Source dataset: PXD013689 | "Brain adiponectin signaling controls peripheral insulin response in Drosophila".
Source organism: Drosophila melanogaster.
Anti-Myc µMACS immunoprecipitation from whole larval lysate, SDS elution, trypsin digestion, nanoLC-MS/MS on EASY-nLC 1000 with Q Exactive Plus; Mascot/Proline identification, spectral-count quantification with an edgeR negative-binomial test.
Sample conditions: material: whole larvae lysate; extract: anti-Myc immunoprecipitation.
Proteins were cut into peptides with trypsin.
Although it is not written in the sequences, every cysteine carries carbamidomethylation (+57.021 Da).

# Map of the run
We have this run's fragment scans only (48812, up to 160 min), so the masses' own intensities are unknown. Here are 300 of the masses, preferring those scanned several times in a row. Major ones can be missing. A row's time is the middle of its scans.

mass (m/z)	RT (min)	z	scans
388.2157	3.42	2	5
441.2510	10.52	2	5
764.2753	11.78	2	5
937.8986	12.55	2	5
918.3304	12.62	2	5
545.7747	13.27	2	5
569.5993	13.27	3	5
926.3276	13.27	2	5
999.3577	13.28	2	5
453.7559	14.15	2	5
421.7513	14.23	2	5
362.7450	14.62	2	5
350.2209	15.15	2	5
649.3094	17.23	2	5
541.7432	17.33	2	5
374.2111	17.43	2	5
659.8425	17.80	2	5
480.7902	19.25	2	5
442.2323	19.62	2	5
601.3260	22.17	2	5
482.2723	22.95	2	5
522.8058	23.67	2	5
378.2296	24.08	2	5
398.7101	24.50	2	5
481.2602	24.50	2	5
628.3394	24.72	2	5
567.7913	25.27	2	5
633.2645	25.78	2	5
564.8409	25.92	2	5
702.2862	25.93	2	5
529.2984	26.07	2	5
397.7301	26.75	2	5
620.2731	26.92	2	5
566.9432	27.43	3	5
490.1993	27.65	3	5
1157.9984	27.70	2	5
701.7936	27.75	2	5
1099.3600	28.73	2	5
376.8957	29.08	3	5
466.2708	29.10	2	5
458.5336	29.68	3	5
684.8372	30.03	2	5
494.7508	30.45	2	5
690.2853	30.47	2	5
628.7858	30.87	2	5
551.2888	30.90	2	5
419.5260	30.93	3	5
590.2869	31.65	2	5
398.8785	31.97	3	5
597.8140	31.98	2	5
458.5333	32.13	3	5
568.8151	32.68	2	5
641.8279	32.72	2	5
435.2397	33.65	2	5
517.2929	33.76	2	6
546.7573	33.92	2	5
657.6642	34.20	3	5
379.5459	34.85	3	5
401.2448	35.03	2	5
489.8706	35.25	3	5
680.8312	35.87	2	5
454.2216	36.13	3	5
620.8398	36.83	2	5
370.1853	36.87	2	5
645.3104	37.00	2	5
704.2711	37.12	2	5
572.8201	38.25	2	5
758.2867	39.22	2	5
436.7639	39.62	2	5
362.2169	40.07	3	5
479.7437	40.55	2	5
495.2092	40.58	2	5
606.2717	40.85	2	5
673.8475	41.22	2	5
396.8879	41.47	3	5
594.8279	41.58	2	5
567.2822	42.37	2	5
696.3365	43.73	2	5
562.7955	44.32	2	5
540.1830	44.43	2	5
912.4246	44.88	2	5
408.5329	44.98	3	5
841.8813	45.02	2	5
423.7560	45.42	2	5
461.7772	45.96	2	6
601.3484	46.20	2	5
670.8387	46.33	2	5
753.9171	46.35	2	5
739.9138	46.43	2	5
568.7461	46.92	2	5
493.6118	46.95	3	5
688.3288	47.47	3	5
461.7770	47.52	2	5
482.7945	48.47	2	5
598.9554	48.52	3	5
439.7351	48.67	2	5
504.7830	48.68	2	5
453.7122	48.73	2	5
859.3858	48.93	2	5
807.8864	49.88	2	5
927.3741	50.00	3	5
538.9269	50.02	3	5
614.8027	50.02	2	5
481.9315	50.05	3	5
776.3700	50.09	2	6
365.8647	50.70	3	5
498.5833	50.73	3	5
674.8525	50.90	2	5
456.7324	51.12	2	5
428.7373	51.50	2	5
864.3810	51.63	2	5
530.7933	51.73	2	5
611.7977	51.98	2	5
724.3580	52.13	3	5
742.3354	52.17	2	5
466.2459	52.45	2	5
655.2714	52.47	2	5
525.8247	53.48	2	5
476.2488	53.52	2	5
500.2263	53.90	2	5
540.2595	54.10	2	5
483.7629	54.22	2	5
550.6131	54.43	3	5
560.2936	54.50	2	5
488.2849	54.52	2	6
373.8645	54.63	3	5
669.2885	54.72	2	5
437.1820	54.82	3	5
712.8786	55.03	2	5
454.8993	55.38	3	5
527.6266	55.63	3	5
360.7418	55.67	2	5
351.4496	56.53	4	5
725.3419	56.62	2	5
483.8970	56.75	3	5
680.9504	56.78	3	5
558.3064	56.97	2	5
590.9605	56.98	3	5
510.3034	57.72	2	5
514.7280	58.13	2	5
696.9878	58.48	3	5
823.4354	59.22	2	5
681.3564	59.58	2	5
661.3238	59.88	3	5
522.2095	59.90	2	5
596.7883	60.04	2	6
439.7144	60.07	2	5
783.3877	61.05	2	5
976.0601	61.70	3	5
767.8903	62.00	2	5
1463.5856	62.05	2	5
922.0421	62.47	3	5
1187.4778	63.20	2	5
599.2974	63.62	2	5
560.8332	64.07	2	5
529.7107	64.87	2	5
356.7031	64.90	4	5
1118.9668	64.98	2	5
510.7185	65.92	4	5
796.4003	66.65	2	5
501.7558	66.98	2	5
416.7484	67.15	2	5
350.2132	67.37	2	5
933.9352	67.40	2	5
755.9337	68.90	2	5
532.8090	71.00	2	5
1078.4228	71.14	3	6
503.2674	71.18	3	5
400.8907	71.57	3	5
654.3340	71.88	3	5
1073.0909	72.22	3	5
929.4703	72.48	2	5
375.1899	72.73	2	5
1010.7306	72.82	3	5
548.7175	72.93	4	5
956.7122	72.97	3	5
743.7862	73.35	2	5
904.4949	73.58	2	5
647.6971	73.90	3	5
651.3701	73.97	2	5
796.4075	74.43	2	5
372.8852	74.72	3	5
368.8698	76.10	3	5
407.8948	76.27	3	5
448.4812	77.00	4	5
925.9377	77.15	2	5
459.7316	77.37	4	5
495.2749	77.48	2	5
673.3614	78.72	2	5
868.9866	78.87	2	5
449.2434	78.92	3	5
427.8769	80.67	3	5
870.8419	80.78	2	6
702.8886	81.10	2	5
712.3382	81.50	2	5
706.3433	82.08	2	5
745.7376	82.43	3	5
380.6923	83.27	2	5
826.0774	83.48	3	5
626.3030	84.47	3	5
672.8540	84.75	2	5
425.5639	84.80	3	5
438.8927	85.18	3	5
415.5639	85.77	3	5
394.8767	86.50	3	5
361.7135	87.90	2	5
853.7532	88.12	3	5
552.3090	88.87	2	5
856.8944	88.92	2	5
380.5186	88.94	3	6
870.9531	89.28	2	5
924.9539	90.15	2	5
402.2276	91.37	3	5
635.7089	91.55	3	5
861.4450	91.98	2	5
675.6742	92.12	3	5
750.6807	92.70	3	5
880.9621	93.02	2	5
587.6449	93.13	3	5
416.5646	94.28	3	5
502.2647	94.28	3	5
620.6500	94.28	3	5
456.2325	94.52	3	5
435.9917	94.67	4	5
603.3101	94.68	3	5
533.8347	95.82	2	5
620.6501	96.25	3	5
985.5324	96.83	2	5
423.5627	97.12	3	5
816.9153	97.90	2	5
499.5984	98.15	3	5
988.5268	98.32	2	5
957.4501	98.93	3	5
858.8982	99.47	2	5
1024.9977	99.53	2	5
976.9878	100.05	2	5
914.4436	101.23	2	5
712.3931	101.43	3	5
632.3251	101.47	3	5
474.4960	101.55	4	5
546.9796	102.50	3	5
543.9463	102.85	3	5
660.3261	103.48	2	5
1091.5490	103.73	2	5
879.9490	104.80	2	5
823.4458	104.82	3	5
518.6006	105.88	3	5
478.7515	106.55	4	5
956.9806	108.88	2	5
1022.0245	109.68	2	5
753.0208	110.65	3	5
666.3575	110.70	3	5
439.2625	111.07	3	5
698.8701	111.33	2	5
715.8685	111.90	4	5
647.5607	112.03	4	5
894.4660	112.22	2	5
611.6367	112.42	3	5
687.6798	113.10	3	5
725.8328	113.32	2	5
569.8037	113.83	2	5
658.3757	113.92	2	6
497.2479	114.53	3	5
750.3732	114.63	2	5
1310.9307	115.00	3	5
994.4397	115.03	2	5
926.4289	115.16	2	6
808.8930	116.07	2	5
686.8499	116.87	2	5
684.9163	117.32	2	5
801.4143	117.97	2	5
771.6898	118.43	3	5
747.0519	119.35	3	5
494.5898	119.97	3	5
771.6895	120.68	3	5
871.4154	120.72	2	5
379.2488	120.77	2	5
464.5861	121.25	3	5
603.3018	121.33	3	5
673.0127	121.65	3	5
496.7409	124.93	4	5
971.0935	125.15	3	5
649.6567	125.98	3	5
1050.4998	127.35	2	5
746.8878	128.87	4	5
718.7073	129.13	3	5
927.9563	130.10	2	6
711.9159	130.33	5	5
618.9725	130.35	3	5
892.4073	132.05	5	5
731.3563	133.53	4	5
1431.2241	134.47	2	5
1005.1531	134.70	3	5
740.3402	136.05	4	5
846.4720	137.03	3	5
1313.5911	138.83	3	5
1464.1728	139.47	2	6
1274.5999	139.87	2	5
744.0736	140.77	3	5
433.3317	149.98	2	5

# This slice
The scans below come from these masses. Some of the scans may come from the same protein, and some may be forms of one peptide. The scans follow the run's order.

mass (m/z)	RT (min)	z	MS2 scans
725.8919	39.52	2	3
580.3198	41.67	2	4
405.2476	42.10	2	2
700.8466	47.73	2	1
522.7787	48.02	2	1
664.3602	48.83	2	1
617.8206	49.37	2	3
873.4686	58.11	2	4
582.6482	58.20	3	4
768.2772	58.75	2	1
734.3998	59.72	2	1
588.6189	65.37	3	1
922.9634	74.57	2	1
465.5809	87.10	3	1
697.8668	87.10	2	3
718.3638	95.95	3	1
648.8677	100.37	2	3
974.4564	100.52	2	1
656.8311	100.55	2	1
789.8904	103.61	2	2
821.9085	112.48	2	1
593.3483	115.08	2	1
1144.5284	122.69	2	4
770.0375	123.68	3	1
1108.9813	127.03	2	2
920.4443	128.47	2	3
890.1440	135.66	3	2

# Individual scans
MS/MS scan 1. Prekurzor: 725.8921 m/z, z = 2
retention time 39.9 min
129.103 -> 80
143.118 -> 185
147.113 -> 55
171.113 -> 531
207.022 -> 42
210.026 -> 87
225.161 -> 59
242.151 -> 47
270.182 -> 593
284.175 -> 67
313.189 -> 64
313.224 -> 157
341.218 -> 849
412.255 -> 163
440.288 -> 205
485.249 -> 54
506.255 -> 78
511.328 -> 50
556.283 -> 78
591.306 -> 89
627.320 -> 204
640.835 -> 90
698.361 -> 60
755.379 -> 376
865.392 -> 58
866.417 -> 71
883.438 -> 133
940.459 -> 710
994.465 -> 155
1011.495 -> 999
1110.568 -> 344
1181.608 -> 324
Marked peaks:
| m/z | ion |
|---|---|
| 147.11 | y1 |
| 284.18 | y2 |
| 485.25 | y4 |
| 556.28 | y5 |
| 627.32 | y6 |
| 698.36 | y7 |
| 755.38 | y8 |
| 883.44 | y9 |
| 940.46 | y10 |
| 1011.50 | y11 |
| 506.26 | y11^2 |
| 1110.57 | y12 |
| 1181.61 | y13 |
| 591.31 | y13^2 |
| 640.84 | y14^2 |
| 171.11 | b2 |
| 270.18 | b3 |
| 341.22 | b4 |
| 440.29 | b5 |
| 511.33 | b6 |
| 129.10 | y1-18 |
| 866.42 | y9-17 |
| 994.47 | y11-17 |
| 143.12 | a2 |
| 313.22 | a4 |
| 242.15 | internal-AVA |
Proposed peptides:
1. AVVAVAGQGAAASNHK [99%]

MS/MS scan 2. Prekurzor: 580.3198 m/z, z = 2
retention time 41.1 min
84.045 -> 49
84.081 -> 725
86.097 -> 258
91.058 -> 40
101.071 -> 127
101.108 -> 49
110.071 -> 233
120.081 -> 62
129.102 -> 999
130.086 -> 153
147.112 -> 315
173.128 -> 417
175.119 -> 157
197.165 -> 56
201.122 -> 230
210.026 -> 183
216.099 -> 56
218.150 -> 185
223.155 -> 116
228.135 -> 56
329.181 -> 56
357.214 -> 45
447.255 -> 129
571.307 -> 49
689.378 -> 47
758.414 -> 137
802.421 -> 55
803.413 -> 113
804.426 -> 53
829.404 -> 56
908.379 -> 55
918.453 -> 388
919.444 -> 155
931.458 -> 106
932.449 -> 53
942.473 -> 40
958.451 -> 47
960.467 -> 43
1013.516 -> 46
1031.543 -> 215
Marked peaks:
| m/z | ion |
|---|---|
| 147.11 | y1 |
| 218.15 | y2 |
| 447.26 | y4 |
| 689.38 | y6 |
| 803.41 | y7 |
| 918.45 | y8 |
| 1031.54 | y9 |
| 357.21 | b3 |
| 942.47 | b8 |
| 1013.52 | b9 |
| 129.10 | y1-18 |
| 130.09 | y1-17 |
| 201.12 | y2-17 |
| 329.18 | y3-17 |
| 101.11 | a1 |
| 571.31 | precursor-18^2 |
| 84.05 | imm(E-18) |
| 84.08 | imm(K-17) |
| 86.10 | imm(L/I) |
| 101.07 | imm(Q) |
Proposed peptides:
1. KLDNLETQAK [99%]

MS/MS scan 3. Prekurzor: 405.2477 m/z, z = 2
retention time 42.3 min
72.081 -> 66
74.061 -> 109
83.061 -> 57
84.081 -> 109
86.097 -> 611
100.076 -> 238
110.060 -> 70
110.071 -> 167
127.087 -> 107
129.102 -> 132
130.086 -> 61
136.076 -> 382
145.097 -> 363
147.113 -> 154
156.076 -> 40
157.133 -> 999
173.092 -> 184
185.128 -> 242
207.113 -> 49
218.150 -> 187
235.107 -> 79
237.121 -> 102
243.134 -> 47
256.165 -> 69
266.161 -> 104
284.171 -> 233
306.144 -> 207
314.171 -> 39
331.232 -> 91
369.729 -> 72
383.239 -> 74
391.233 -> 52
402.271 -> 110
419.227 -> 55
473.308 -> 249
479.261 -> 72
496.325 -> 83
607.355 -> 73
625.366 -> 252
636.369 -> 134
Marked peaks:
| m/z | ion |
|---|---|
| 147.11 | y1 |
| 284.17 | y2 |
| 383.24 | y3 |
| 496.33 | y4 |
| 625.37 | y5 |
| 369.73 | y6^2 |
| 185.13 | b2 |
| 314.17 | b3 |
| 129.10 | y1-18 |
| 130.09 | y1-17 |
| 266.16 | y2-18 |
| 607.36 | y5-18 |
| 157.13 | a2 |
| 243.13 | internal-IE |
| 479.26 | internal-ELVH |
| 72.08 | imm(V) |
| 84.08 | imm(K-17) |
| 86.10 | imm(L/I) |
| 110.07 | imm(H) |
Proposed peptides:
1. AIELVHK [99%]
Looks chimeric with: ATYAAIAK (2+, m/z 404.73): b2 173.09, y2 218.15, y3 331.23, y4 402.27, y5 473.31, y6 636.37

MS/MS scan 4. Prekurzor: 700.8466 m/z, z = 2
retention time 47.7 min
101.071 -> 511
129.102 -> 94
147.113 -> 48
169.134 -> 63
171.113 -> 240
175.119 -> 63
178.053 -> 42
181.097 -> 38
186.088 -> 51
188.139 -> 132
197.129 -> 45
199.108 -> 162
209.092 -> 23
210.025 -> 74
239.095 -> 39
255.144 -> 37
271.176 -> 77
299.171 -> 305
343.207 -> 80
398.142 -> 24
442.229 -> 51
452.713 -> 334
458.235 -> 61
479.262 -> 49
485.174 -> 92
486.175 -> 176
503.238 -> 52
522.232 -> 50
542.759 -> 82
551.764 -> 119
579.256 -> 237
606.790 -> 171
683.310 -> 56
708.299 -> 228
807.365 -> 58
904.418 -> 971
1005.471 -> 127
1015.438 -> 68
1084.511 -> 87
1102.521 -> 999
Marked peaks:
| m/z | ion |
|---|---|
| 147.11 | y1 |
| 522.23 | y5 |
| 579.26 | y6 |
| 708.30 | y7 |
| 807.37 | y8 |
| 904.42 | y9 |
| 452.71 | y9^2 |
| 1005.47 | y10 |
| 503.24 | y10^2 |
| 1102.52 | y11 |
| 551.76 | y11^2 |
| 171.11 | b2 |
| 299.17 | b3 |
| 129.10 | y1-18 |
| 1084.51 | y11-18 |
| 542.76 | y11-18^2 |
| 606.79 | y12-18^2 |
| 479.26 | b5-18 |
| 271.18 | a3 |
| 169.13 | internal-PV-28 |
| 181.10 | internal-PT-18 |
| 186.09 | internal-GQ |
| 197.13 | internal-PV |
| 199.11 | internal-PT |
| 101.07 | imm(Q) |
Proposed peptides:
1. LGQPTPVEGGSCAK [99%]

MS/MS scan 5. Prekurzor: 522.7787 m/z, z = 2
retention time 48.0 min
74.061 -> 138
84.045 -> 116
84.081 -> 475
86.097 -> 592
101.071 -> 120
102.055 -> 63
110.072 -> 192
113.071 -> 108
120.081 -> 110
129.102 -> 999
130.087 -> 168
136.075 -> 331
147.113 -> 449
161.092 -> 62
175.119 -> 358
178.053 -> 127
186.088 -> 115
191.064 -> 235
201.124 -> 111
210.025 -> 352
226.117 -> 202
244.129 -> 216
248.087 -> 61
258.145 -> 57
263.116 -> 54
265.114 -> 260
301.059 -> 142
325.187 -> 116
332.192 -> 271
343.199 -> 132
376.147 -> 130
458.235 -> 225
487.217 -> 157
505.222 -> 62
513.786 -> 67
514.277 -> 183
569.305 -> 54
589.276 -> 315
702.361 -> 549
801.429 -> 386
Marked peaks:
| m/z | ion |
|---|---|
| 175.12 | y1 |
| 458.24 | y4 |
| 589.28 | y5 |
| 702.36 | y6 |
| 801.43 | y7 |
| 244.13 | b2 |
| 343.20 | b3 |
| 226.12 | b2-18 |
| 325.19 | b3-18 |
| 84.05 | imm(E-18) |
| 84.08 | imm(K-17) |
| 86.10 | imm(L/I) |
| 102.06 | imm(E) |
Proposed peptides:
1. DKVLMGPER [99%]

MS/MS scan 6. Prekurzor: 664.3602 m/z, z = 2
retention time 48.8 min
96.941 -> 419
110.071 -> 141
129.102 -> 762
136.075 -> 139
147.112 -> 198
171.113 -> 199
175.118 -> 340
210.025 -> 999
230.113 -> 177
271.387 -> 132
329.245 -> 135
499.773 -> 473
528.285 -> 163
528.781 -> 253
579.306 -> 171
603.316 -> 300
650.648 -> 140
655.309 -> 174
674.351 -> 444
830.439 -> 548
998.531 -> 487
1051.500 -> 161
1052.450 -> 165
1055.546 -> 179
Marked peaks:
| m/z | ion |
|---|---|
| 175.12 | y1 |
| 603.32 | y6 |
| 674.35 | y7 |
| 830.44 | y9 |
| 998.53 | y11 |
| 499.77 | y11^2 |
| 1055.55 | y12 |
| 528.29 | y12^2 |
| 171.11 | b2 |
| 528.78 | y12^2 13C |
Proposed peptides:
1. GLTGPAGVAGAKGDR as its M+1 isotope [99%]

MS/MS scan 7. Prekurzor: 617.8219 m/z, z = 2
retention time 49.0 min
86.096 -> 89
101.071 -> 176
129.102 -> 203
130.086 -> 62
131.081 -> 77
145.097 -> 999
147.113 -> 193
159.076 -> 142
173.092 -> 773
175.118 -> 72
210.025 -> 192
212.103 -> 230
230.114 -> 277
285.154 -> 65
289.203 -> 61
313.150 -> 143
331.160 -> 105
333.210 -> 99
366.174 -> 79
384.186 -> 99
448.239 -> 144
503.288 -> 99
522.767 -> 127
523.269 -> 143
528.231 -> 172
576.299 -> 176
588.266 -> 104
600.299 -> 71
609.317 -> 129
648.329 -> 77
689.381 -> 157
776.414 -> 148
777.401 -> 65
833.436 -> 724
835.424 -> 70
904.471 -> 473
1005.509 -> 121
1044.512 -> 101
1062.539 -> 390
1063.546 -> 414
Marked peaks:
| m/z | ion |
|---|---|
| 147.11 | y1 |
| 333.21 | y3 |
| 448.24 | y4 |
| 576.30 | y5 |
| 689.38 | y6 |
| 776.41 | y7 |
| 833.44 | y8 |
| 904.47 | y9 |
| 1005.51 | y10 |
| 1062.54 | y11 |
| 173.09 | b2 |
| 230.11 | b3 |
| 331.16 | b4 |
| 129.10 | y1-18 |
| 130.09 | y1-17 |
| 522.77 | y11-18^2 |
| 212.10 | b3-18 |
| 313.15 | b4-18 |
| 384.19 | b5-18 |
| 145.10 | a2 |
| 131.08 | internal-GT-28 |
| 159.08 | internal-GT |
| 86.10 | imm(L/I) |
| 101.07 | imm(Q) |
| 523.27 | y11-18^2 13C |
| 1063.55 | y11 13C |
Proposed peptides:
1. TAGTAGSIQDSVK [90%]

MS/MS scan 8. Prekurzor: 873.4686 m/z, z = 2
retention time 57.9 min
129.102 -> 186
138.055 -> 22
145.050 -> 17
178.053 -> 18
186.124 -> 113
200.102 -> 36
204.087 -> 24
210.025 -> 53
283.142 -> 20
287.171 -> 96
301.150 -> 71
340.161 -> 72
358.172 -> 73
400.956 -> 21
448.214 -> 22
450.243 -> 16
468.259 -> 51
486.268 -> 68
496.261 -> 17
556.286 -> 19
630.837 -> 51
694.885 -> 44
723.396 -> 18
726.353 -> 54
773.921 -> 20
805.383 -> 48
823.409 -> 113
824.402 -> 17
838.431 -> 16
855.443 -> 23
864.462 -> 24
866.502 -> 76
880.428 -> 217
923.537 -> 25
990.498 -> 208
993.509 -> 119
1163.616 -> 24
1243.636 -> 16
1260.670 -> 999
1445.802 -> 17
Marked peaks:
| m/z | ion |
|---|---|
| 556.29 | y6 |
| 726.35 | y8 |
| 823.41 | y9 |
| 880.43 | y10 |
| 993.51 | y11 |
| 1163.62 | y13 |
| 1260.67 | y14 |
| 630.84 | y14^2 |
| 694.89 | y15^2 |
| 1445.80 | y16 |
| 723.40 | y16^2 |
| 773.92 | y17^2 |
| 200.10 | b3 |
| 301.15 | b4 |
| 358.17 | b5 |
| 486.27 | b6 |
| 866.50 | b10 |
| 923.54 | b11 |
| 1243.64 | y14-17 |
| 283.14 | b4-18 |
| 340.16 | b5-18 |
| 468.26 | b6-18 |
| 864.46 | precursor-18^2 |
| 186.12 | internal-GK |
| 287.17 | internal-TGK |
Proposed peptides:
1. AGATGKPGLLGPP[Oxidation]GPP[Oxidation]GGGR [70%]

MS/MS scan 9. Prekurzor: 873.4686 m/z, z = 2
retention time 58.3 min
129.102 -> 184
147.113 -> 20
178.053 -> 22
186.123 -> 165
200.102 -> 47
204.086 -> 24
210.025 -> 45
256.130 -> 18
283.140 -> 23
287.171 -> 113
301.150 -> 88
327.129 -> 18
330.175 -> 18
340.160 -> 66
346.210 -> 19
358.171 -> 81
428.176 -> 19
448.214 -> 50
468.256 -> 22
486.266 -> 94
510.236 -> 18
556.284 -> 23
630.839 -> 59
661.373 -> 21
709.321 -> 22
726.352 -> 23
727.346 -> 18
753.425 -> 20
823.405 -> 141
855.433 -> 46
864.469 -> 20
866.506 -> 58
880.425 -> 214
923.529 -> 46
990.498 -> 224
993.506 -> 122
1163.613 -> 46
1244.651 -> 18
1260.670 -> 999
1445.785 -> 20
Marked peaks:
| m/z | ion |
|---|---|
| 556.28 | y6 |
| 726.35 | y8 |
| 823.41 | y9 |
| 880.43 | y10 |
| 993.51 | y11 |
| 1163.61 | y13 |
| 1260.67 | y14 |
| 630.84 | y14^2 |
| 1445.79 | y16 |
| 200.10 | b3 |
| 301.15 | b4 |
| 358.17 | b5 |
| 486.27 | b6 |
| 753.43 | b9 |
| 866.51 | b10 |
| 923.53 | b11 |
| 709.32 | y8-17 |
| 283.14 | b4-18 |
| 340.16 | b5-18 |
| 468.26 | b6-18 |
| 330.18 | a5 |
| 864.47 | precursor-18^2 |
| 186.12 | internal-GK |
| 287.17 | internal-TGK |
Proposed peptides:
1. AGATGKPGLLGPP[Oxidation]GPP[Oxidation]GGGR [70%]

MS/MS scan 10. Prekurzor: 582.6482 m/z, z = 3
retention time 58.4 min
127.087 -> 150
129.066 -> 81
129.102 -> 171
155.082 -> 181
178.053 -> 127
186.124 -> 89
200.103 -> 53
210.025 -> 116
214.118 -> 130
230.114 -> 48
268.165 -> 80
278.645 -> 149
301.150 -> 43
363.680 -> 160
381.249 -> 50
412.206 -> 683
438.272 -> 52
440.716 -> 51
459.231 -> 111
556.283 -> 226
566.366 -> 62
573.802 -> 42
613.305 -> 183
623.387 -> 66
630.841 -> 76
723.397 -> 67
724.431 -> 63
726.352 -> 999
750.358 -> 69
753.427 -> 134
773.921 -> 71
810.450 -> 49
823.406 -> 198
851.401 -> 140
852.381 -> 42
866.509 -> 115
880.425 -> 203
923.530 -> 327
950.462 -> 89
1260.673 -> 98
Marked peaks:
| m/z | ion |
|---|---|
| 459.23 | y5 |
| 556.28 | y6 |
| 278.65 | y6^2 |
| 613.31 | y7 |
| 726.35 | y8 |
| 363.68 | y8^2 |
| 823.41 | y9 |
| 412.21 | y9^2 |
| 880.43 | y10 |
| 440.72 | y10^2 |
| 1260.67 | y14 |
| 630.84 | y14^2 |
| 723.40 | y16^2 |
| 773.92 | y17^2 |
| 129.07 | b2 |
| 200.10 | b3 |
| 301.15 | b4 |
| 753.43 | b9 |
| 866.51 | b10 |
| 923.53 | b11 |
| 573.80 | y13-17^2 |
| 127.09 | internal-PG-28 |
| 155.08 | internal-PG |
| 186.12 | internal-GK |
| 230.11 | internal-GAT |
| 268.17 | internal-PGL |
| 381.25 | internal-PGLL |
| 438.27 | internal-PGLLG |
Proposed peptides:
1. AGATGKPGLLGPP[Oxidation]GPP[Oxidation]GGGR [75%]

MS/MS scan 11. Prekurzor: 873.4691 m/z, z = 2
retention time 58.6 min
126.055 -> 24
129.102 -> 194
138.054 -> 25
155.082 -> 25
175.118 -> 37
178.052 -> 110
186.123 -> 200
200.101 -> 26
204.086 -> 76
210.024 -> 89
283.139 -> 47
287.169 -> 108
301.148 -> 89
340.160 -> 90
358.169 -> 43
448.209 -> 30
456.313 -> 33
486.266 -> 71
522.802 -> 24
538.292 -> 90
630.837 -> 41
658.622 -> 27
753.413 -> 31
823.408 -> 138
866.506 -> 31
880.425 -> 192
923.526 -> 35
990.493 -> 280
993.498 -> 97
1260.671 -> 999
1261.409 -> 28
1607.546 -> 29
Marked peaks:
| m/z | ion |
|---|---|
| 175.12 | y1 |
| 823.41 | y9 |
| 880.43 | y10 |
| 993.50 | y11 |
| 1260.67 | y14 |
| 630.84 | y14^2 |
| 200.10 | b3 |
| 301.15 | b4 |
| 358.17 | b5 |
| 486.27 | b6 |
| 753.41 | b9 |
| 866.51 | b10 |
| 923.53 | b11 |
| 283.14 | b4-18 |
| 340.16 | b5-18 |
| 155.08 | internal-PG |
| 186.12 | internal-GK |
| 287.17 | internal-TGK |
Proposed peptides:
1. AGATGKPGLLGPP[Oxidation]GPP[Oxidation]GGGR [30%]

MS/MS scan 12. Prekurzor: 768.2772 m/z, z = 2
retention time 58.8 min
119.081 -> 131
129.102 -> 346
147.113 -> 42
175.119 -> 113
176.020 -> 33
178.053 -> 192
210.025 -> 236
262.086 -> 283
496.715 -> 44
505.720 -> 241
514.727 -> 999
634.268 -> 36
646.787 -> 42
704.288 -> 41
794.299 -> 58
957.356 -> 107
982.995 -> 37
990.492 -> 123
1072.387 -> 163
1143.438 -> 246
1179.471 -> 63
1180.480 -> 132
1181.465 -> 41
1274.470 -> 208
Marked peaks:
| m/z | ion |
|---|---|
| 175.12 | y1 |
| 634.27 | y5 |
| 794.30 | y6 |
| 957.36 | y7 |
| 1072.39 | y8 |
| 1143.44 | y9 |
| 1274.47 | y10 |
| 262.09 | b2 |
Proposed peptides:
1. TCMADYCNCANR [99%]

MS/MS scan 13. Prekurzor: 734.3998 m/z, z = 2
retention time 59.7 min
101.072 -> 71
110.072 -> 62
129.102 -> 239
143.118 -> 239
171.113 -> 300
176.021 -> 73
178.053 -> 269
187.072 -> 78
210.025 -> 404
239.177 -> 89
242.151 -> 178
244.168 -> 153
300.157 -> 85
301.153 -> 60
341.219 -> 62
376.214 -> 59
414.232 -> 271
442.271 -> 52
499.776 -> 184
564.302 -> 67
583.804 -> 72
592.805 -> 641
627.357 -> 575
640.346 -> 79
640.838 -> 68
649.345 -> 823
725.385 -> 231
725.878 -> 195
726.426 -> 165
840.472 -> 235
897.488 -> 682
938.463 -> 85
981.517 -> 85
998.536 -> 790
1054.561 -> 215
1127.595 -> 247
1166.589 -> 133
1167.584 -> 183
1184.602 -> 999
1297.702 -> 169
Marked peaks:
| m/z | ion |
|---|---|
| 244.17 | y2 |
| 414.23 | y4 |
| 627.36 | y6 |
| 726.43 | y7 |
| 840.47 | y8 |
| 897.49 | y9 |
| 998.54 | y10 |
| 499.78 | y10^2 |
| 1127.60 | y11 |
| 564.30 | y11^2 |
| 1184.60 | y12 |
| 592.81 | y12^2 |
| 1297.70 | y13 |
| 649.35 | y13^2 |
| 171.11 | b2 |
| 341.22 | b4 |
| 1054.56 | b11 |
| 129.10 | y1-18 |
| 981.52 | y10-17 |
| 1166.59 | y12-18 |
| 1167.58 | y12-17 |
| 583.80 | y12-18^2 |
| 640.35 | y13-18^2 |
| 640.84 | y13-17^2 |
| 143.12 | a2 |
| 725.39 | precursor-18^2 |
| 725.88 | precursor-17^2 |
| 187.07 | internal-GE |
| 300.16 | internal-IGE |
Proposed peptides:
1. GLIGETGNVGRP[Oxidation]GPK [70%]

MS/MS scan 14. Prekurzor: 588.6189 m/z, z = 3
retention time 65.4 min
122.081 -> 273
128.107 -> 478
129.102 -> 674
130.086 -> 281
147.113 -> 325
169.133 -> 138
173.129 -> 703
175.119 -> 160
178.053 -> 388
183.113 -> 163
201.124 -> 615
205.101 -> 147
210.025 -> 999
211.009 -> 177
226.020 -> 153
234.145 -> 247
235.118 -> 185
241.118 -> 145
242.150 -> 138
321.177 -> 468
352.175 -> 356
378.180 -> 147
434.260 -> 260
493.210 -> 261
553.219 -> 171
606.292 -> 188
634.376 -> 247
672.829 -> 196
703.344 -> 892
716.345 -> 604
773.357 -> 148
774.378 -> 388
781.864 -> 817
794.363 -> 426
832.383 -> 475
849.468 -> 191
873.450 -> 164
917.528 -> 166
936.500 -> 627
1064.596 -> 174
Marked peaks:
| m/z | ion |
|---|---|
| 147.11 | y1 |
| 378.18 | y3 |
| 493.21 | y4 |
| 606.29 | y5 |
| 703.34 | y6 |
| 352.18 | y6^2 |
| 774.38 | y7 |
| 873.45 | y8 |
| 242.15 | b2 |
| 794.36 | b7 |
| 129.10 | y1-18 |
| 130.09 | y1-17 |
| 553.22 | internal-PHCSA |
Proposed peptides:
1. LQPHCSAPVAPIDACK [90%]

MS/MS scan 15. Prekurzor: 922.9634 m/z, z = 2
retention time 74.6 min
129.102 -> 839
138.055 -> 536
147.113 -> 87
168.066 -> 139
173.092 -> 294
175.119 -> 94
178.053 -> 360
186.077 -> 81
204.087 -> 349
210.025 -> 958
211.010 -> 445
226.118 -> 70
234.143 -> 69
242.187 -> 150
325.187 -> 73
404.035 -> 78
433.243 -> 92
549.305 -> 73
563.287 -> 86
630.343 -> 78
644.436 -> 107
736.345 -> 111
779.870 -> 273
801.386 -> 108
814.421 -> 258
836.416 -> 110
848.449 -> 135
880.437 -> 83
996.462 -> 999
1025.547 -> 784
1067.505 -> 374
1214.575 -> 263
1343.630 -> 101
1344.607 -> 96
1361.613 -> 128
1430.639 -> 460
Marked peaks:
| m/z | ion |
|---|---|
| 147.11 | y1 |
| 234.14 | y2 |
| 433.24 | y4 |
| 736.35 | y7 |
| 996.46 | y9 |
| 1067.51 | y10 |
| 1214.58 | y11 |
| 1343.63 | y12 |
| 1430.64 | y13 |
| 779.87 | y14^2 |
| 836.42 | y15^2 |
| 173.09 | b2 |
| 630.34 | b6 |
| 848.45 | b8 |
| 129.10 | y1-18 |
Proposed peptides:
1. TAIKSEFAPYSSEQASK as its M+1 isotope [99%]

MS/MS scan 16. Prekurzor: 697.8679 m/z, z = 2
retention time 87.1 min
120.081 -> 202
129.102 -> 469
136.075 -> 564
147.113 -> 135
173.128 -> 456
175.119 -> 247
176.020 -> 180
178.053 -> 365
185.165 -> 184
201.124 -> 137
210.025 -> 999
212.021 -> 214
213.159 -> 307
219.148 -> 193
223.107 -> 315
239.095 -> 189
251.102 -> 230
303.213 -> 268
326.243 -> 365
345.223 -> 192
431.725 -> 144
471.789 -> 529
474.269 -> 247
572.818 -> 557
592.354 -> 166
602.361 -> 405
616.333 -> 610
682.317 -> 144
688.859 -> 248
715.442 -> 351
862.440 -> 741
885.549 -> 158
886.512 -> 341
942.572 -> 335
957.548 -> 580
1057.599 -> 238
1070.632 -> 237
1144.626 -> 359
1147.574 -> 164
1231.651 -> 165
Marked peaks:
| m/z | ion |
|---|---|
| 175.12 | y1 |
| 345.22 | y3 |
| 474.27 | y4 |
| 602.36 | y5 |
| 715.44 | y6 |
| 885.55 | y8 |
| 942.57 | y9 |
| 471.79 | y9^2 |
| 1057.60 | y10 |
| 1144.63 | y11 |
| 572.82 | y11^2 |
| 1231.65 | y12 |
| 616.33 | y12^2 |
| 251.10 | b2 |
| 223.11 | a2 |
| 688.86 | precursor-18^2 |
| 136.08 | imm(Y) |
Proposed peptides:
1. YSSDGGLIKEIGR [99%]
Looks chimeric with: LVLIASNTPALRK (2+, m/z 698.44): y1 147.11, b2 213.16, y2 303.21, b3 326.24, y8 886.51, y9 957.55, y10 1070.63

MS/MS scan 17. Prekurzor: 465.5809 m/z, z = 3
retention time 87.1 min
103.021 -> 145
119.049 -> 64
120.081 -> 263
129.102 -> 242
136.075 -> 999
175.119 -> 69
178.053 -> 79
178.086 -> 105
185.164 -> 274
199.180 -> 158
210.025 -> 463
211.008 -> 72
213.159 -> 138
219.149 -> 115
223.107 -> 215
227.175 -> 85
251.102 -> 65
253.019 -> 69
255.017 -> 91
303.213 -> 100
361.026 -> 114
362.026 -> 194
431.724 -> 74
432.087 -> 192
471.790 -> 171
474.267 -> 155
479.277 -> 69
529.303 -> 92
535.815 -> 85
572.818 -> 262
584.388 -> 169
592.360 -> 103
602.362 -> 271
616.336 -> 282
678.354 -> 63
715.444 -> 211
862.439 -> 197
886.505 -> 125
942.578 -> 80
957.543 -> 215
The same neutral mass as scan 16, in a different charge state and at about the same time. The peaks in common include scan 16's y1, y4, y5, y6, y9, y9^2, y11^2 and y12^2.
Marked peaks:
| m/z | ion |
|---|---|
| 175.12 | y1 |
| 474.27 | y4 |
| 602.36 | y5 |
| 715.44 | y6 |
| 942.58 | y9 |
| 471.79 | y9^2 |
| 529.30 | y10^2 |
| 572.82 | y11^2 |
| 616.34 | y12^2 |
| 251.10 | b2 |
| 223.11 | a2 |
| 199.18 | internal-LI-28 |
| 227.18 | internal-LI |
| 136.08 | imm(Y) |
Proposed peptides:
1. YSSDGGLIKEIGR [99%]

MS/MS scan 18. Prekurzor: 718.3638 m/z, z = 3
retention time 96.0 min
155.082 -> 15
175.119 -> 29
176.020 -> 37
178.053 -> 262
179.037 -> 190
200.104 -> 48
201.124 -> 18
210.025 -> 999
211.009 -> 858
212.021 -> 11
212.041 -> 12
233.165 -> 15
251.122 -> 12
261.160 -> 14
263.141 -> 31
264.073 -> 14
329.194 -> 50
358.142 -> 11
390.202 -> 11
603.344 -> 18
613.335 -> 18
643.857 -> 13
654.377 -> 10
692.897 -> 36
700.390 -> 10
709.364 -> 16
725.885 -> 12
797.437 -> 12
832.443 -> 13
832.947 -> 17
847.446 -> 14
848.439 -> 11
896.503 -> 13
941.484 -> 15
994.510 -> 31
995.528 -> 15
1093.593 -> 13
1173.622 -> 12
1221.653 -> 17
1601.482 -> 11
Marked peaks:
| m/z | ion |
|---|---|
| 603.34 | y5 |
| 994.51 | y8 |
| 1093.59 | y9 |
| 1221.65 | y10 |
| 725.89 | y12^2 |
| 832.44 | y14^2 |
| 941.48 | y16^2 |
| 200.10 | b3 |
| 201.12 | y2-17 |
| 848.44 | y7-17 |
| 832.95 | y14^2 13C |
Proposed peptides:
1. AGAASMNVTQQVEYVKQEAK as its M+1 isotope [90%]

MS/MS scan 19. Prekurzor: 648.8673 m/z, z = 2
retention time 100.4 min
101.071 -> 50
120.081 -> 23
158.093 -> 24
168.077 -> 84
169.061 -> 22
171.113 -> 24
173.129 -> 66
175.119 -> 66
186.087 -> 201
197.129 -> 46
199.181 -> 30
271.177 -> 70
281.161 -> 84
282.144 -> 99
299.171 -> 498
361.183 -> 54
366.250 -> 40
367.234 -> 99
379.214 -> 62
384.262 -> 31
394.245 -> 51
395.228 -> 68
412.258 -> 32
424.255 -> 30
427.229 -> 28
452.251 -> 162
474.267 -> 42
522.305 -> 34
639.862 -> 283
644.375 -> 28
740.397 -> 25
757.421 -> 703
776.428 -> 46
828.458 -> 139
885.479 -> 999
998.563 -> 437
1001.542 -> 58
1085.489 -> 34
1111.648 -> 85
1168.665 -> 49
Marked peaks:
| m/z | ion |
|---|---|
| 175.12 | y1 |
| 361.18 | y3 |
| 474.27 | y4 |
| 644.38 | y6 |
| 757.42 | y7 |
| 379.21 | y7^2 |
| 828.46 | y8 |
| 885.48 | y9 |
| 998.56 | y10 |
| 1111.65 | y11 |
| 1168.67 | y12 |
| 186.09 | b2 |
| 299.17 | b3 |
| 412.26 | b4 |
| 740.40 | y7-17 |
| 168.08 | b2-18 |
| 169.06 | b2-17 |
| 281.16 | b3-18 |
| 282.14 | b3-17 |
| 394.25 | b4-18 |
| 395.23 | b4-17 |
| 452.25 | b5-17 |
| 522.31 | b6-18 |
| 101.07 | a1 |
| 158.09 | a2 |
| 271.18 | a3 |
| 384.26 | a4 |
| 639.86 | precursor-18^2 |
| 171.11 | internal-GL |
Proposed peptides:
1. QGLIGAP[Oxidation]GLIGER [90%]

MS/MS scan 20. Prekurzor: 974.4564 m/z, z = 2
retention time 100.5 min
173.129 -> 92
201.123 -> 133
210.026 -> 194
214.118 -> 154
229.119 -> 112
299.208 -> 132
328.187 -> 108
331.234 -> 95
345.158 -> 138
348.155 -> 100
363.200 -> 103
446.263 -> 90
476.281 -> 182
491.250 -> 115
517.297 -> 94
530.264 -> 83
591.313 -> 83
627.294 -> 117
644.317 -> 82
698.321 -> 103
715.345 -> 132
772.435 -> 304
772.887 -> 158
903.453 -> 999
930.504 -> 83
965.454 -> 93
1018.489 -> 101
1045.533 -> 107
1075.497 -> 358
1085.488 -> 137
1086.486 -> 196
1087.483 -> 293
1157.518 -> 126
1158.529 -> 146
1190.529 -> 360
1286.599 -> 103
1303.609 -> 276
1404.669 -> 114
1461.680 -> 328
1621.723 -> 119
Marked peaks:
| m/z | ion |
|---|---|
| 363.20 | y3 |
| 476.28 | y4 |
| 591.31 | y5 |
| 903.45 | y8 |
| 1018.49 | y9 |
| 1075.50 | y10 |
| 1190.53 | y11 |
| 1303.61 | y12 |
| 1404.67 | y13 |
| 1461.68 | y14 |
| 1621.72 | y15 |
| 214.12 | b3 |
| 1286.60 | y12-17 |
| 627.29 | b7-18 |
| 965.45 | precursor-18^2 |
| 201.12 | internal-LD-28 |
| 229.12 | internal-LD |
Proposed peptides:
1. VGGLCGTLDGDPNTDLTSR [99%]

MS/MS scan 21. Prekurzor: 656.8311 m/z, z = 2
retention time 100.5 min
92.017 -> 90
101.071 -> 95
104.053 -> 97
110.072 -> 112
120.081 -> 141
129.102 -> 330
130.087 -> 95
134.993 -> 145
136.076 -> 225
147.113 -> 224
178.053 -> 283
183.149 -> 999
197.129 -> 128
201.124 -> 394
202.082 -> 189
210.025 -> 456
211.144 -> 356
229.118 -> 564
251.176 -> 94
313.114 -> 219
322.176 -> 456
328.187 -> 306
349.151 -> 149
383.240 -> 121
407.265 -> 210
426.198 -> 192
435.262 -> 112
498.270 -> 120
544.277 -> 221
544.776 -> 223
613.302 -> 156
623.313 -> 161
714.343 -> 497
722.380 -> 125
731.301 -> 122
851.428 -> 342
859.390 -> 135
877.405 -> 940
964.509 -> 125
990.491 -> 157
Marked peaks:
| m/z | ion |
|---|---|
| 623.31 | y5 |
| 722.38 | y6 |
| 851.43 | y7 |
| 964.51 | y8 |
| 202.08 | b2 |
| 349.15 | b3 |
| 120.08 | imm(F) |
| 136.08 | imm(Y) |
Proposed peptides:
1. SNFIEVYTPSR [99%]

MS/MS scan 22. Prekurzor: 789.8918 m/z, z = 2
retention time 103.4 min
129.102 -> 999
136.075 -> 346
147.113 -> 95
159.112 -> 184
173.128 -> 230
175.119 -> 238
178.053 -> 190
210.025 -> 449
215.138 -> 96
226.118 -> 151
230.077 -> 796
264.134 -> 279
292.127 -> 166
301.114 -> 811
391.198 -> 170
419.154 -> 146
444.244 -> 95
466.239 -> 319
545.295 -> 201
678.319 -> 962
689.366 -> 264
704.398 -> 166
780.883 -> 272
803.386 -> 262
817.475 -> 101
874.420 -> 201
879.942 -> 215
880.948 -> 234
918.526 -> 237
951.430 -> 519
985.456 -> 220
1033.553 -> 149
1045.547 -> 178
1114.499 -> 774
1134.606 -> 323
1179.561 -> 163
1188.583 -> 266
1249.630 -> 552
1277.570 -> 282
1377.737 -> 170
Marked peaks:
| m/z | ion |
|---|---|
| 147.11 | y1 |
| 803.39 | y7 |
| 874.42 | y8 |
| 1188.58 | y11 |
| 292.13 | b2 |
| 391.20 | b3 |
| 129.10 | y1-18 |
| 985.46 | y9-17 |
| 264.13 | a2 |
| 780.88 | precursor-18^2 |
| 136.08 | imm(Y) |
Proposed peptides:
1. QYVSVQAGPQMWGK [90%]
Looks chimeric with: SLKDTDTLESLSLR (2+, m/z 789.42): y1 175.12, b4 444.24, b5 545.30, y6 704.40, y7 817.48, y8 918.53, y9 1033.55, y10 1134.61, y11 1249.63

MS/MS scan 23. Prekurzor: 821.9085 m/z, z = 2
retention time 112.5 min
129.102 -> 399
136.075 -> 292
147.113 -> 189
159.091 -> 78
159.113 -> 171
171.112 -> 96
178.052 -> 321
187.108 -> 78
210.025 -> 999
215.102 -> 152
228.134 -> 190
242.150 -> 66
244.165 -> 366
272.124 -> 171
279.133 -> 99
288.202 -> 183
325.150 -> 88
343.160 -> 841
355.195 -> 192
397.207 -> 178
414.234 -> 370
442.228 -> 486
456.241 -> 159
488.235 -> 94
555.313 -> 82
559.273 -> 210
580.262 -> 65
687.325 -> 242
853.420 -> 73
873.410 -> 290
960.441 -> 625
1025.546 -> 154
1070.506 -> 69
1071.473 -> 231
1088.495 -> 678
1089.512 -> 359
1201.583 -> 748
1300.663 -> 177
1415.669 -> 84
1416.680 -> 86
Marked peaks:
| m/z | ion |
|---|---|
| 147.11 | y1 |
| 244.17 | y2 |
| 488.24 | y4 |
| 559.27 | y5 |
| 687.33 | y6 |
| 873.41 | y7 |
| 960.44 | y8 |
| 1088.50 | y9 |
| 1201.58 | y10 |
| 1300.66 | y11 |
| 1415.67 | y12 |
| 228.13 | b3 |
| 343.16 | b4 |
| 442.23 | b5 |
| 555.31 | b6 |
| 129.10 | y1-18 |
| 355.20 | y3-18 |
| 1071.47 | y9-17 |
| 325.15 | b4-18 |
| 414.23 | a5 |
| 187.11 | internal-VD-28 |
| 215.10 | internal-VD |
| 242.15 | internal-IQ |
| 272.12 | internal-GVD |
| 456.24 | internal-DVIQ |
| 159.09 | imm(W) |
| 1416.68 | y12 13C |
Proposed peptides:
1. AGVDVIQSWQADEPK [99%]

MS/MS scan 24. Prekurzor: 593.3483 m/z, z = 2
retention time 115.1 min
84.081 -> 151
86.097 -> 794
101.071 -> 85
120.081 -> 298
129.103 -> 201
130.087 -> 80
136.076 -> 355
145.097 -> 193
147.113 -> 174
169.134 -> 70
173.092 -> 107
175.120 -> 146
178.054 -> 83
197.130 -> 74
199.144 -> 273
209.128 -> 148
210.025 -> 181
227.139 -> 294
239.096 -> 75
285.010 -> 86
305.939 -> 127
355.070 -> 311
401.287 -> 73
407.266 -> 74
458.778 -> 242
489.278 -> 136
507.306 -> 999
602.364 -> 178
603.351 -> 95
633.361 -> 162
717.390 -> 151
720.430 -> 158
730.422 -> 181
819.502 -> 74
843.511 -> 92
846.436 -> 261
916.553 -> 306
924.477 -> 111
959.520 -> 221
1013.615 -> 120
Marked peaks:
| m/z | ion |
|---|---|
| 147.11 | y1 |
| 720.43 | y6 |
| 819.50 | y7 |
| 916.55 | y8 |
| 458.78 | y8^2 |
| 1013.62 | y9 |
| 507.31 | y9^2 |
| 173.09 | b2 |
| 129.10 | y1-18 |
| 130.09 | y1-17 |
| 145.10 | a2 |
| 169.13 | internal-PV-28 |
| 197.13 | internal-PV |
| 407.27 | internal-PPVL |
| 84.08 | imm(K-17) |
| 86.10 | imm(L/I) |
| 120.08 | imm(F) |
Proposed peptides:
1. TAPPVLIFAEK [99%]

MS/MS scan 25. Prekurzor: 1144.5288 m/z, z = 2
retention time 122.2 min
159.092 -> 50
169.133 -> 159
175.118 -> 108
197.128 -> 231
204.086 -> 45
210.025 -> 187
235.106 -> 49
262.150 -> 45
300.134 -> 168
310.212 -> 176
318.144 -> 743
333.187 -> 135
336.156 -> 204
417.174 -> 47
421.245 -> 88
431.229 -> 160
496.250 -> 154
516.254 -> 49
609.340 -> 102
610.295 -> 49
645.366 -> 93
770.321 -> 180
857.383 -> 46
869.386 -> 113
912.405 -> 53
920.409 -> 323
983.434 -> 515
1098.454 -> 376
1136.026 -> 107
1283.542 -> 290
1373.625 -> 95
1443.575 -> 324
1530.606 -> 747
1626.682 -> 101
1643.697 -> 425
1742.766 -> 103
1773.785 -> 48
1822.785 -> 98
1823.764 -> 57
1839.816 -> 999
Marked peaks:
| m/z | ion |
|---|---|
| 175.12 | y1 |
| 262.15 | y2 |
| 333.19 | y3 |
| 496.25 | y4 |
| 610.30 | y5 |
| 770.32 | y6 |
| 869.39 | y7 |
| 983.43 | y8 |
| 1098.45 | y9 |
| 1283.54 | y11 |
| 1443.58 | y12 |
| 1530.61 | y13 |
| 1643.70 | y14 |
| 1742.77 | y15 |
| 1839.82 | y16 |
| 920.41 | y16^2 |
| 235.11 | b2 |
| 336.16 | b3 |
| 645.37 | b6 |
| 1626.68 | y14-17 |
| 1822.79 | y16-17 |
| 318.14 | b3-18 |
| 431.23 | b4-18 |
| 1136.03 | precursor-17^2 |
| 169.13 | internal-PV-28 |
| 197.13 | internal-PV |
| 310.21 | internal-LPV |
Proposed peptides:
1. FSTLPVLSCGQN[Deamidated]NVCNYASR [98%]

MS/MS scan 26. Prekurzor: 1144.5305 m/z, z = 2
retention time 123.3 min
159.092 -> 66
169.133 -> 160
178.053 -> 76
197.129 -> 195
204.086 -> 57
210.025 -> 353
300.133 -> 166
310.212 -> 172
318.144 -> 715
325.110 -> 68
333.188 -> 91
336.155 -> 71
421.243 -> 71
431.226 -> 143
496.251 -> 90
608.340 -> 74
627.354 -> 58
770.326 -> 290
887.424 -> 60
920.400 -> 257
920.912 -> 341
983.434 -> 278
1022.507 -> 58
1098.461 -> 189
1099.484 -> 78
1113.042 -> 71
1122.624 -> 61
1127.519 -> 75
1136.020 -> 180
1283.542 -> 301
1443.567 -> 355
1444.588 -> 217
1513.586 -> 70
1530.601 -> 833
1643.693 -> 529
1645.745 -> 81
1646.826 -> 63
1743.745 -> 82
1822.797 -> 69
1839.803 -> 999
Same precursor as scan 25. The peaks in common include scan 25's y8, y9, y11, y12, y13, y14, y16 and y16^2.
Marked peaks:
| m/z | ion |
|---|---|
| 333.19 | y3 |
| 496.25 | y4 |
| 770.33 | y6 |
| 983.43 | y8 |
| 1098.46 | y9 |
| 1283.54 | y11 |
| 1443.57 | y12 |
| 1530.60 | y13 |
| 1643.69 | y14 |
| 1839.80 | y16 |
| 920.40 | y16^2 |
| 336.16 | b3 |
| 1513.59 | y13-17 |
| 1822.80 | y16-17 |
| 318.14 | b3-18 |
| 431.23 | b4-18 |
| 627.35 | b6-18 |
| 1136.02 | precursor-17^2 |
| 169.13 | internal-PV-28 |
| 197.13 | internal-PV |
| 310.21 | internal-LPV |
Proposed peptides:
1. FSTLPVLSCGQN[Deamidated]NVCNYASR [98%]

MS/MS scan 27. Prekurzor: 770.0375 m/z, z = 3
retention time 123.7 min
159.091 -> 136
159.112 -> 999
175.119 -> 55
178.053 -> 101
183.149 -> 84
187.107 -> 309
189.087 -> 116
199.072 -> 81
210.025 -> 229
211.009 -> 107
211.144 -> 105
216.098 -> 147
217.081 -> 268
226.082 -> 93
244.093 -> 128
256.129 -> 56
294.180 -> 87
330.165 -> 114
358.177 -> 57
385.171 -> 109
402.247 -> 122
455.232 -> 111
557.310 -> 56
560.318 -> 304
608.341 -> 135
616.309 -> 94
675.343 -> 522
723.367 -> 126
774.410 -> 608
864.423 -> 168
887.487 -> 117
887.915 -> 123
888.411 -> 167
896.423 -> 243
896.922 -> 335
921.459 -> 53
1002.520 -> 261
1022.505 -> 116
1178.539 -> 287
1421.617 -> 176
Marked peaks:
| m/z | ion |
|---|---|
| 175.12 | y1 |
| 402.25 | y4 |
| 560.32 | y6 |
| 675.34 | y7 |
| 774.41 | y8 |
| 887.49 | y9 |
| 1002.52 | y10 |
| 244.09 | b2 |
| 616.31 | b5 |
| 1421.62 | b12 |
| 226.08 | b2-18 |
| 216.10 | a2 |
Proposed peptides:
1. NEPKFPIDDSYDIVDSAGVAR [90%]

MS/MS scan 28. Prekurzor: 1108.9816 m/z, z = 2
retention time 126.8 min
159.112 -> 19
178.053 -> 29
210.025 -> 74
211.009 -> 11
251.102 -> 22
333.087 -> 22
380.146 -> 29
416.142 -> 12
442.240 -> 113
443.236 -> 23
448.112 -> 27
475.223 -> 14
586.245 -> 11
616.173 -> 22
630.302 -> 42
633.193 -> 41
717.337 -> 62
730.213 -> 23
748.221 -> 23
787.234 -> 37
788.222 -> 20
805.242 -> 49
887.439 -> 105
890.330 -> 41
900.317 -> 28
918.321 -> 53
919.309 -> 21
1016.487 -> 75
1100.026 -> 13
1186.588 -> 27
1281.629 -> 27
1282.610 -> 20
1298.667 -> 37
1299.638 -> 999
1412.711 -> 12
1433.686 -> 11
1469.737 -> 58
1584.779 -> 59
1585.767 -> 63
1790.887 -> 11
Marked peaks:
| m/z | ion |
|---|---|
| 442.24 | y4 |
| 630.30 | y6 |
| 717.34 | y7 |
| 887.44 | y9 |
| 1016.49 | y10 |
| 1186.59 | y12 |
| 1299.64 | y13 |
| 1412.71 | y14 |
| 1469.74 | y15 |
| 1584.78 | y16 |
| 333.09 | b3 |
| 448.11 | b4 |
| 633.19 | b6 |
| 748.22 | b7 |
| 805.24 | b8 |
| 918.32 | b9 |
| 1281.63 | y13-18 |
| 1282.61 | y13-17 |
| 616.17 | b6-17 |
| 730.21 | b7-18 |
| 787.23 | b8-18 |
| 788.22 | b8-17 |
| 900.32 | b9-18 |
| 890.33 | a9 |
| 416.14 | internal-DGQD |
Proposed peptides:
1. DGCDGQDGIP[Oxidation]GLEGLSGMP[Oxidation]GPR [70%]

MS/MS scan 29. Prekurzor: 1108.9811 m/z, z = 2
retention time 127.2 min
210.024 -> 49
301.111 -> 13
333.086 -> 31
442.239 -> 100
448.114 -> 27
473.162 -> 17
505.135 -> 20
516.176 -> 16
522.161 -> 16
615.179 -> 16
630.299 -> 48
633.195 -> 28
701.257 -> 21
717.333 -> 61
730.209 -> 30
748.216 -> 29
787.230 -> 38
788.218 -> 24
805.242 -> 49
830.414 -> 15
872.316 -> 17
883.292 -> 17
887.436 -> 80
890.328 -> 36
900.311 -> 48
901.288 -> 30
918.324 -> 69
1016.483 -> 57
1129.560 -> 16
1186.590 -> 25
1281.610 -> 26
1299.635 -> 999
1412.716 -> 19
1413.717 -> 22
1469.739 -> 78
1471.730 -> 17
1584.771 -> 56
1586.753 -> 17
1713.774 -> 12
Marked peaks:
| m/z | ion |
|---|---|
| 442.24 | y4 |
| 630.30 | y6 |
| 717.33 | y7 |
| 830.41 | y8 |
| 887.44 | y9 |
| 1016.48 | y10 |
| 1129.56 | y11 |
| 1186.59 | y12 |
| 1299.64 | y13 |
| 1412.72 | y14 |
| 1469.74 | y15 |
| 1584.77 | y16 |
| 333.09 | b3 |
| 448.11 | b4 |
| 505.14 | b5 |
| 633.20 | b6 |
| 748.22 | b7 |
| 805.24 | b8 |
| 918.32 | b9 |
| 1281.61 | y13-18 |
| 615.18 | b6-18 |
| 730.21 | b7-18 |
| 787.23 | b8-18 |
| 788.22 | b8-17 |
| 900.31 | b9-18 |
| 901.29 | b9-17 |
| 890.33 | a9 |
| 301.11 | internal-DGQ |
| 1413.72 | y14 13C |
Proposed peptides:
1. DGCDGQDGIP[Oxidation]GLEGLSGMP[Oxidation]GPR [70%]

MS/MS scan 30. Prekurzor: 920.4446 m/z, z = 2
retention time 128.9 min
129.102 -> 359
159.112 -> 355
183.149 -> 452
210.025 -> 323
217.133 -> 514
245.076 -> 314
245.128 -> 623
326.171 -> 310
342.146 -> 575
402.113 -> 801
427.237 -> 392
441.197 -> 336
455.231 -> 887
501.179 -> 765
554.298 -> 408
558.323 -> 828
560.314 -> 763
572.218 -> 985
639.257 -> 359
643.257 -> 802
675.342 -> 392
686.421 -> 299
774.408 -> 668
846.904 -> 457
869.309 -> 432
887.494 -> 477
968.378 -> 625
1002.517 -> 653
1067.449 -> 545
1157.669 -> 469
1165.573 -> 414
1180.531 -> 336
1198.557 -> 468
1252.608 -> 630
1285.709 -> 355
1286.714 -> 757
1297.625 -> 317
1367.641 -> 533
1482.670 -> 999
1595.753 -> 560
Compared with scan 27, this peptide measures about 468.22 Da lighter. Shared peaks include scan 27's y6, y7, y8, y9 and y10.
Marked peaks:
| m/z | ion |
|---|---|
| 560.31 | y6 |
| 675.34 | y7 |
| 774.41 | y8 |
| 887.49 | y9 |
| 1002.52 | y10 |
| 1165.57 | y11 |
| 1252.61 | y12 |
| 1367.64 | y13 |
| 1482.67 | y14 |
| 1595.75 | y15 |
| 846.90 | y16^2 |
| 245.13 | b2 |
| 455.23 | b4-18 |
| 217.13 | a2 |
| 326.17 | internal-PID |
| 441.20 | internal-PIDD |
Proposed peptides:
1. FPIDDSYDIVDSAGVAR [99%]

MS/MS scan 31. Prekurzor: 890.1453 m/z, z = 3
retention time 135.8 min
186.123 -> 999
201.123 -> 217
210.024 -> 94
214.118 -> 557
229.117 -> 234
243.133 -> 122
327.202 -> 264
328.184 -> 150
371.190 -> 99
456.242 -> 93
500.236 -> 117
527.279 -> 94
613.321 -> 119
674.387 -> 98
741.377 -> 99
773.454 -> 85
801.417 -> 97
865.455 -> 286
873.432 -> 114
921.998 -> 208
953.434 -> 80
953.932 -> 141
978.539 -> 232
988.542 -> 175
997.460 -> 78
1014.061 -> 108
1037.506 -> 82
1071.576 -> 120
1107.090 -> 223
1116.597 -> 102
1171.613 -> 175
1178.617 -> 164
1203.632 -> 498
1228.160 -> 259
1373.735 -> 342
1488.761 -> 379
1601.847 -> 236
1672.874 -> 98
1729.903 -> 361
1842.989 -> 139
Marked peaks:
| m/z | ion |
|---|---|
| 674.39 | y6 |
| 773.45 | y7 |
| 988.54 | y9 |
| 1116.60 | y10 |
| 1203.63 | y11 |
| 1373.74 | y13 |
| 1488.76 | y14 |
| 1601.85 | y15 |
| 1672.87 | y16 |
| 1729.90 | y17 |
| 865.46 | y17^2 |
| 1842.99 | y18 |
| 922.00 | y18^2 |
| 978.54 | y19^2 |
| 1014.06 | y20^2 |
| 1071.58 | y21^2 |
| 1107.09 | y22^2 |
| 1171.61 | y23^2 |
| 1228.16 | y24^2 |
| 214.12 | b2 |
| 327.20 | b3 |
| 456.24 | b4 |
| 527.28 | b5 |
| 186.12 | a2 |
| 201.12 | internal-IS |
| 229.12 | internal-ID |
| 243.13 | internal-LE |
| 371.19 | internal-ADAL |
Proposed peptides:
1. NVLEADALLGAIDGISQSQVQEAAKK [99%]

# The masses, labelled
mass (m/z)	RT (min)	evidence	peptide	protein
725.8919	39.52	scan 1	AVVAVAGQGAAASNHK	UQCR-C2
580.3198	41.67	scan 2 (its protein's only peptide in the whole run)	KLDNLETQAK	CG33169 (rests on one peptide)
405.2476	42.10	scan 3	AIELVHK	UQCR-C2
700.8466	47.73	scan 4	LGQPTPVEGGSCAK	Hml
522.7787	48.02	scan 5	DKVLMGPER	YME1L
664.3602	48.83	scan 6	GLTGPAGVAGAKGDR as its M+1 isotope	Col4a1
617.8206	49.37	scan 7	TAGTAGSIQDSVK	Col4a1
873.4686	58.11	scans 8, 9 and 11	AGATGKPGLLGPP[Oxidation]GPP[Oxidation]GGGR (uncertain)	Col4a1, if the peptide is right
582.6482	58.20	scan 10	AGATGKPGLLGPP[Oxidation]GPP[Oxidation]GGGR (uncertain)	Col4a1, if the peptide is right
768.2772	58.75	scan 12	TCMADYCNCANR	Hml
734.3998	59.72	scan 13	GLIGETGNVGRP[Oxidation]GPK (uncertain)	Col4a1, if the peptide is right
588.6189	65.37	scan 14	LQPHCSAPVAPIDACK	Hml
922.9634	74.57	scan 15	TAIKSEFAPYSSEQASK as its M+1 isotope	IleRS
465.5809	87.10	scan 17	YSSDGGLIKEIGR	UQCR-C2
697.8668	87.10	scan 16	YSSDGGLIKEIGR	UQCR-C2
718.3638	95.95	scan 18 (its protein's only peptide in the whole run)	AGAASMNVTQQVEYVKQEAK as its M+1 isotope	abs (rests on one peptide)
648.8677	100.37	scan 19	QGLIGAP[Oxidation]GLIGER	Col4a1
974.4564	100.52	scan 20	VGGLCGTLDGDPNTDLTSR	Hml
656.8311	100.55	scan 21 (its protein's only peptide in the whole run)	SNFIEVYTPSR	AGBE-RA (rests on one peptide)
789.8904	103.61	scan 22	QYVSVQAGPQMWGK	Hml
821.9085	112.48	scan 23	AGVDVIQSWQADEPK	Hml
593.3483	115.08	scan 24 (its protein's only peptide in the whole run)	TAPPVLIFAEK	abs (rests on one peptide)
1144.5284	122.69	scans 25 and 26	FSTLPVLSCGQN[Deamidated]NVCNYASR	Col4a1
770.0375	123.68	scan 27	NEPKFPIDDSYDIVDSAGVAR	Col4a1
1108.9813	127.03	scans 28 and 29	DGCDGQDGIP[Oxidation]GLEGLSGMP[Oxidation]GPR (uncertain)	Col4a1, if the peptide is right
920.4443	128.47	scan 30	FPIDDSYDIVDSAGVAR	Col4a1
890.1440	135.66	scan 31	NVLEADALLGAIDGISQSQVQEAAKK	UQCR-C2

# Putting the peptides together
- Scans 1, 3, 16, 17 and 31: 4 peptides of AT02348p (UQCR-C2, Q9VV75). These scans cover residues 164-170, 256-271, 372-384 and 391-416 of its 440 residues.
- Scans 4, 12, 14, 20, 22 and 23: 6 peptides of Hemolectin (Hml, Q9U5D0). These scans cover residues 601-633, 708-719, 1514-1529, 3085-3098 and 3207-3221 of its 3843 residues.
- Scans 6, 7, 19, 25, 26, 27 and 30: 6 peptides of Collagen alpha-1(IV) chain (Col4a1, P08120). These scans cover residues 28-40, 45-65, 1247-1261, 1311-1323 and 1607-1626 of its 1779 residues. Scans 8, 9, 10, 11, 13, 28 and 29 may belong here too.
- Scans 18 and 24: 2 peptides of ATP-dependent RNA helicase abstrakt (abs, Q9V3C0). These scans cover residues 397-416 and 427-437 of its 619 residues.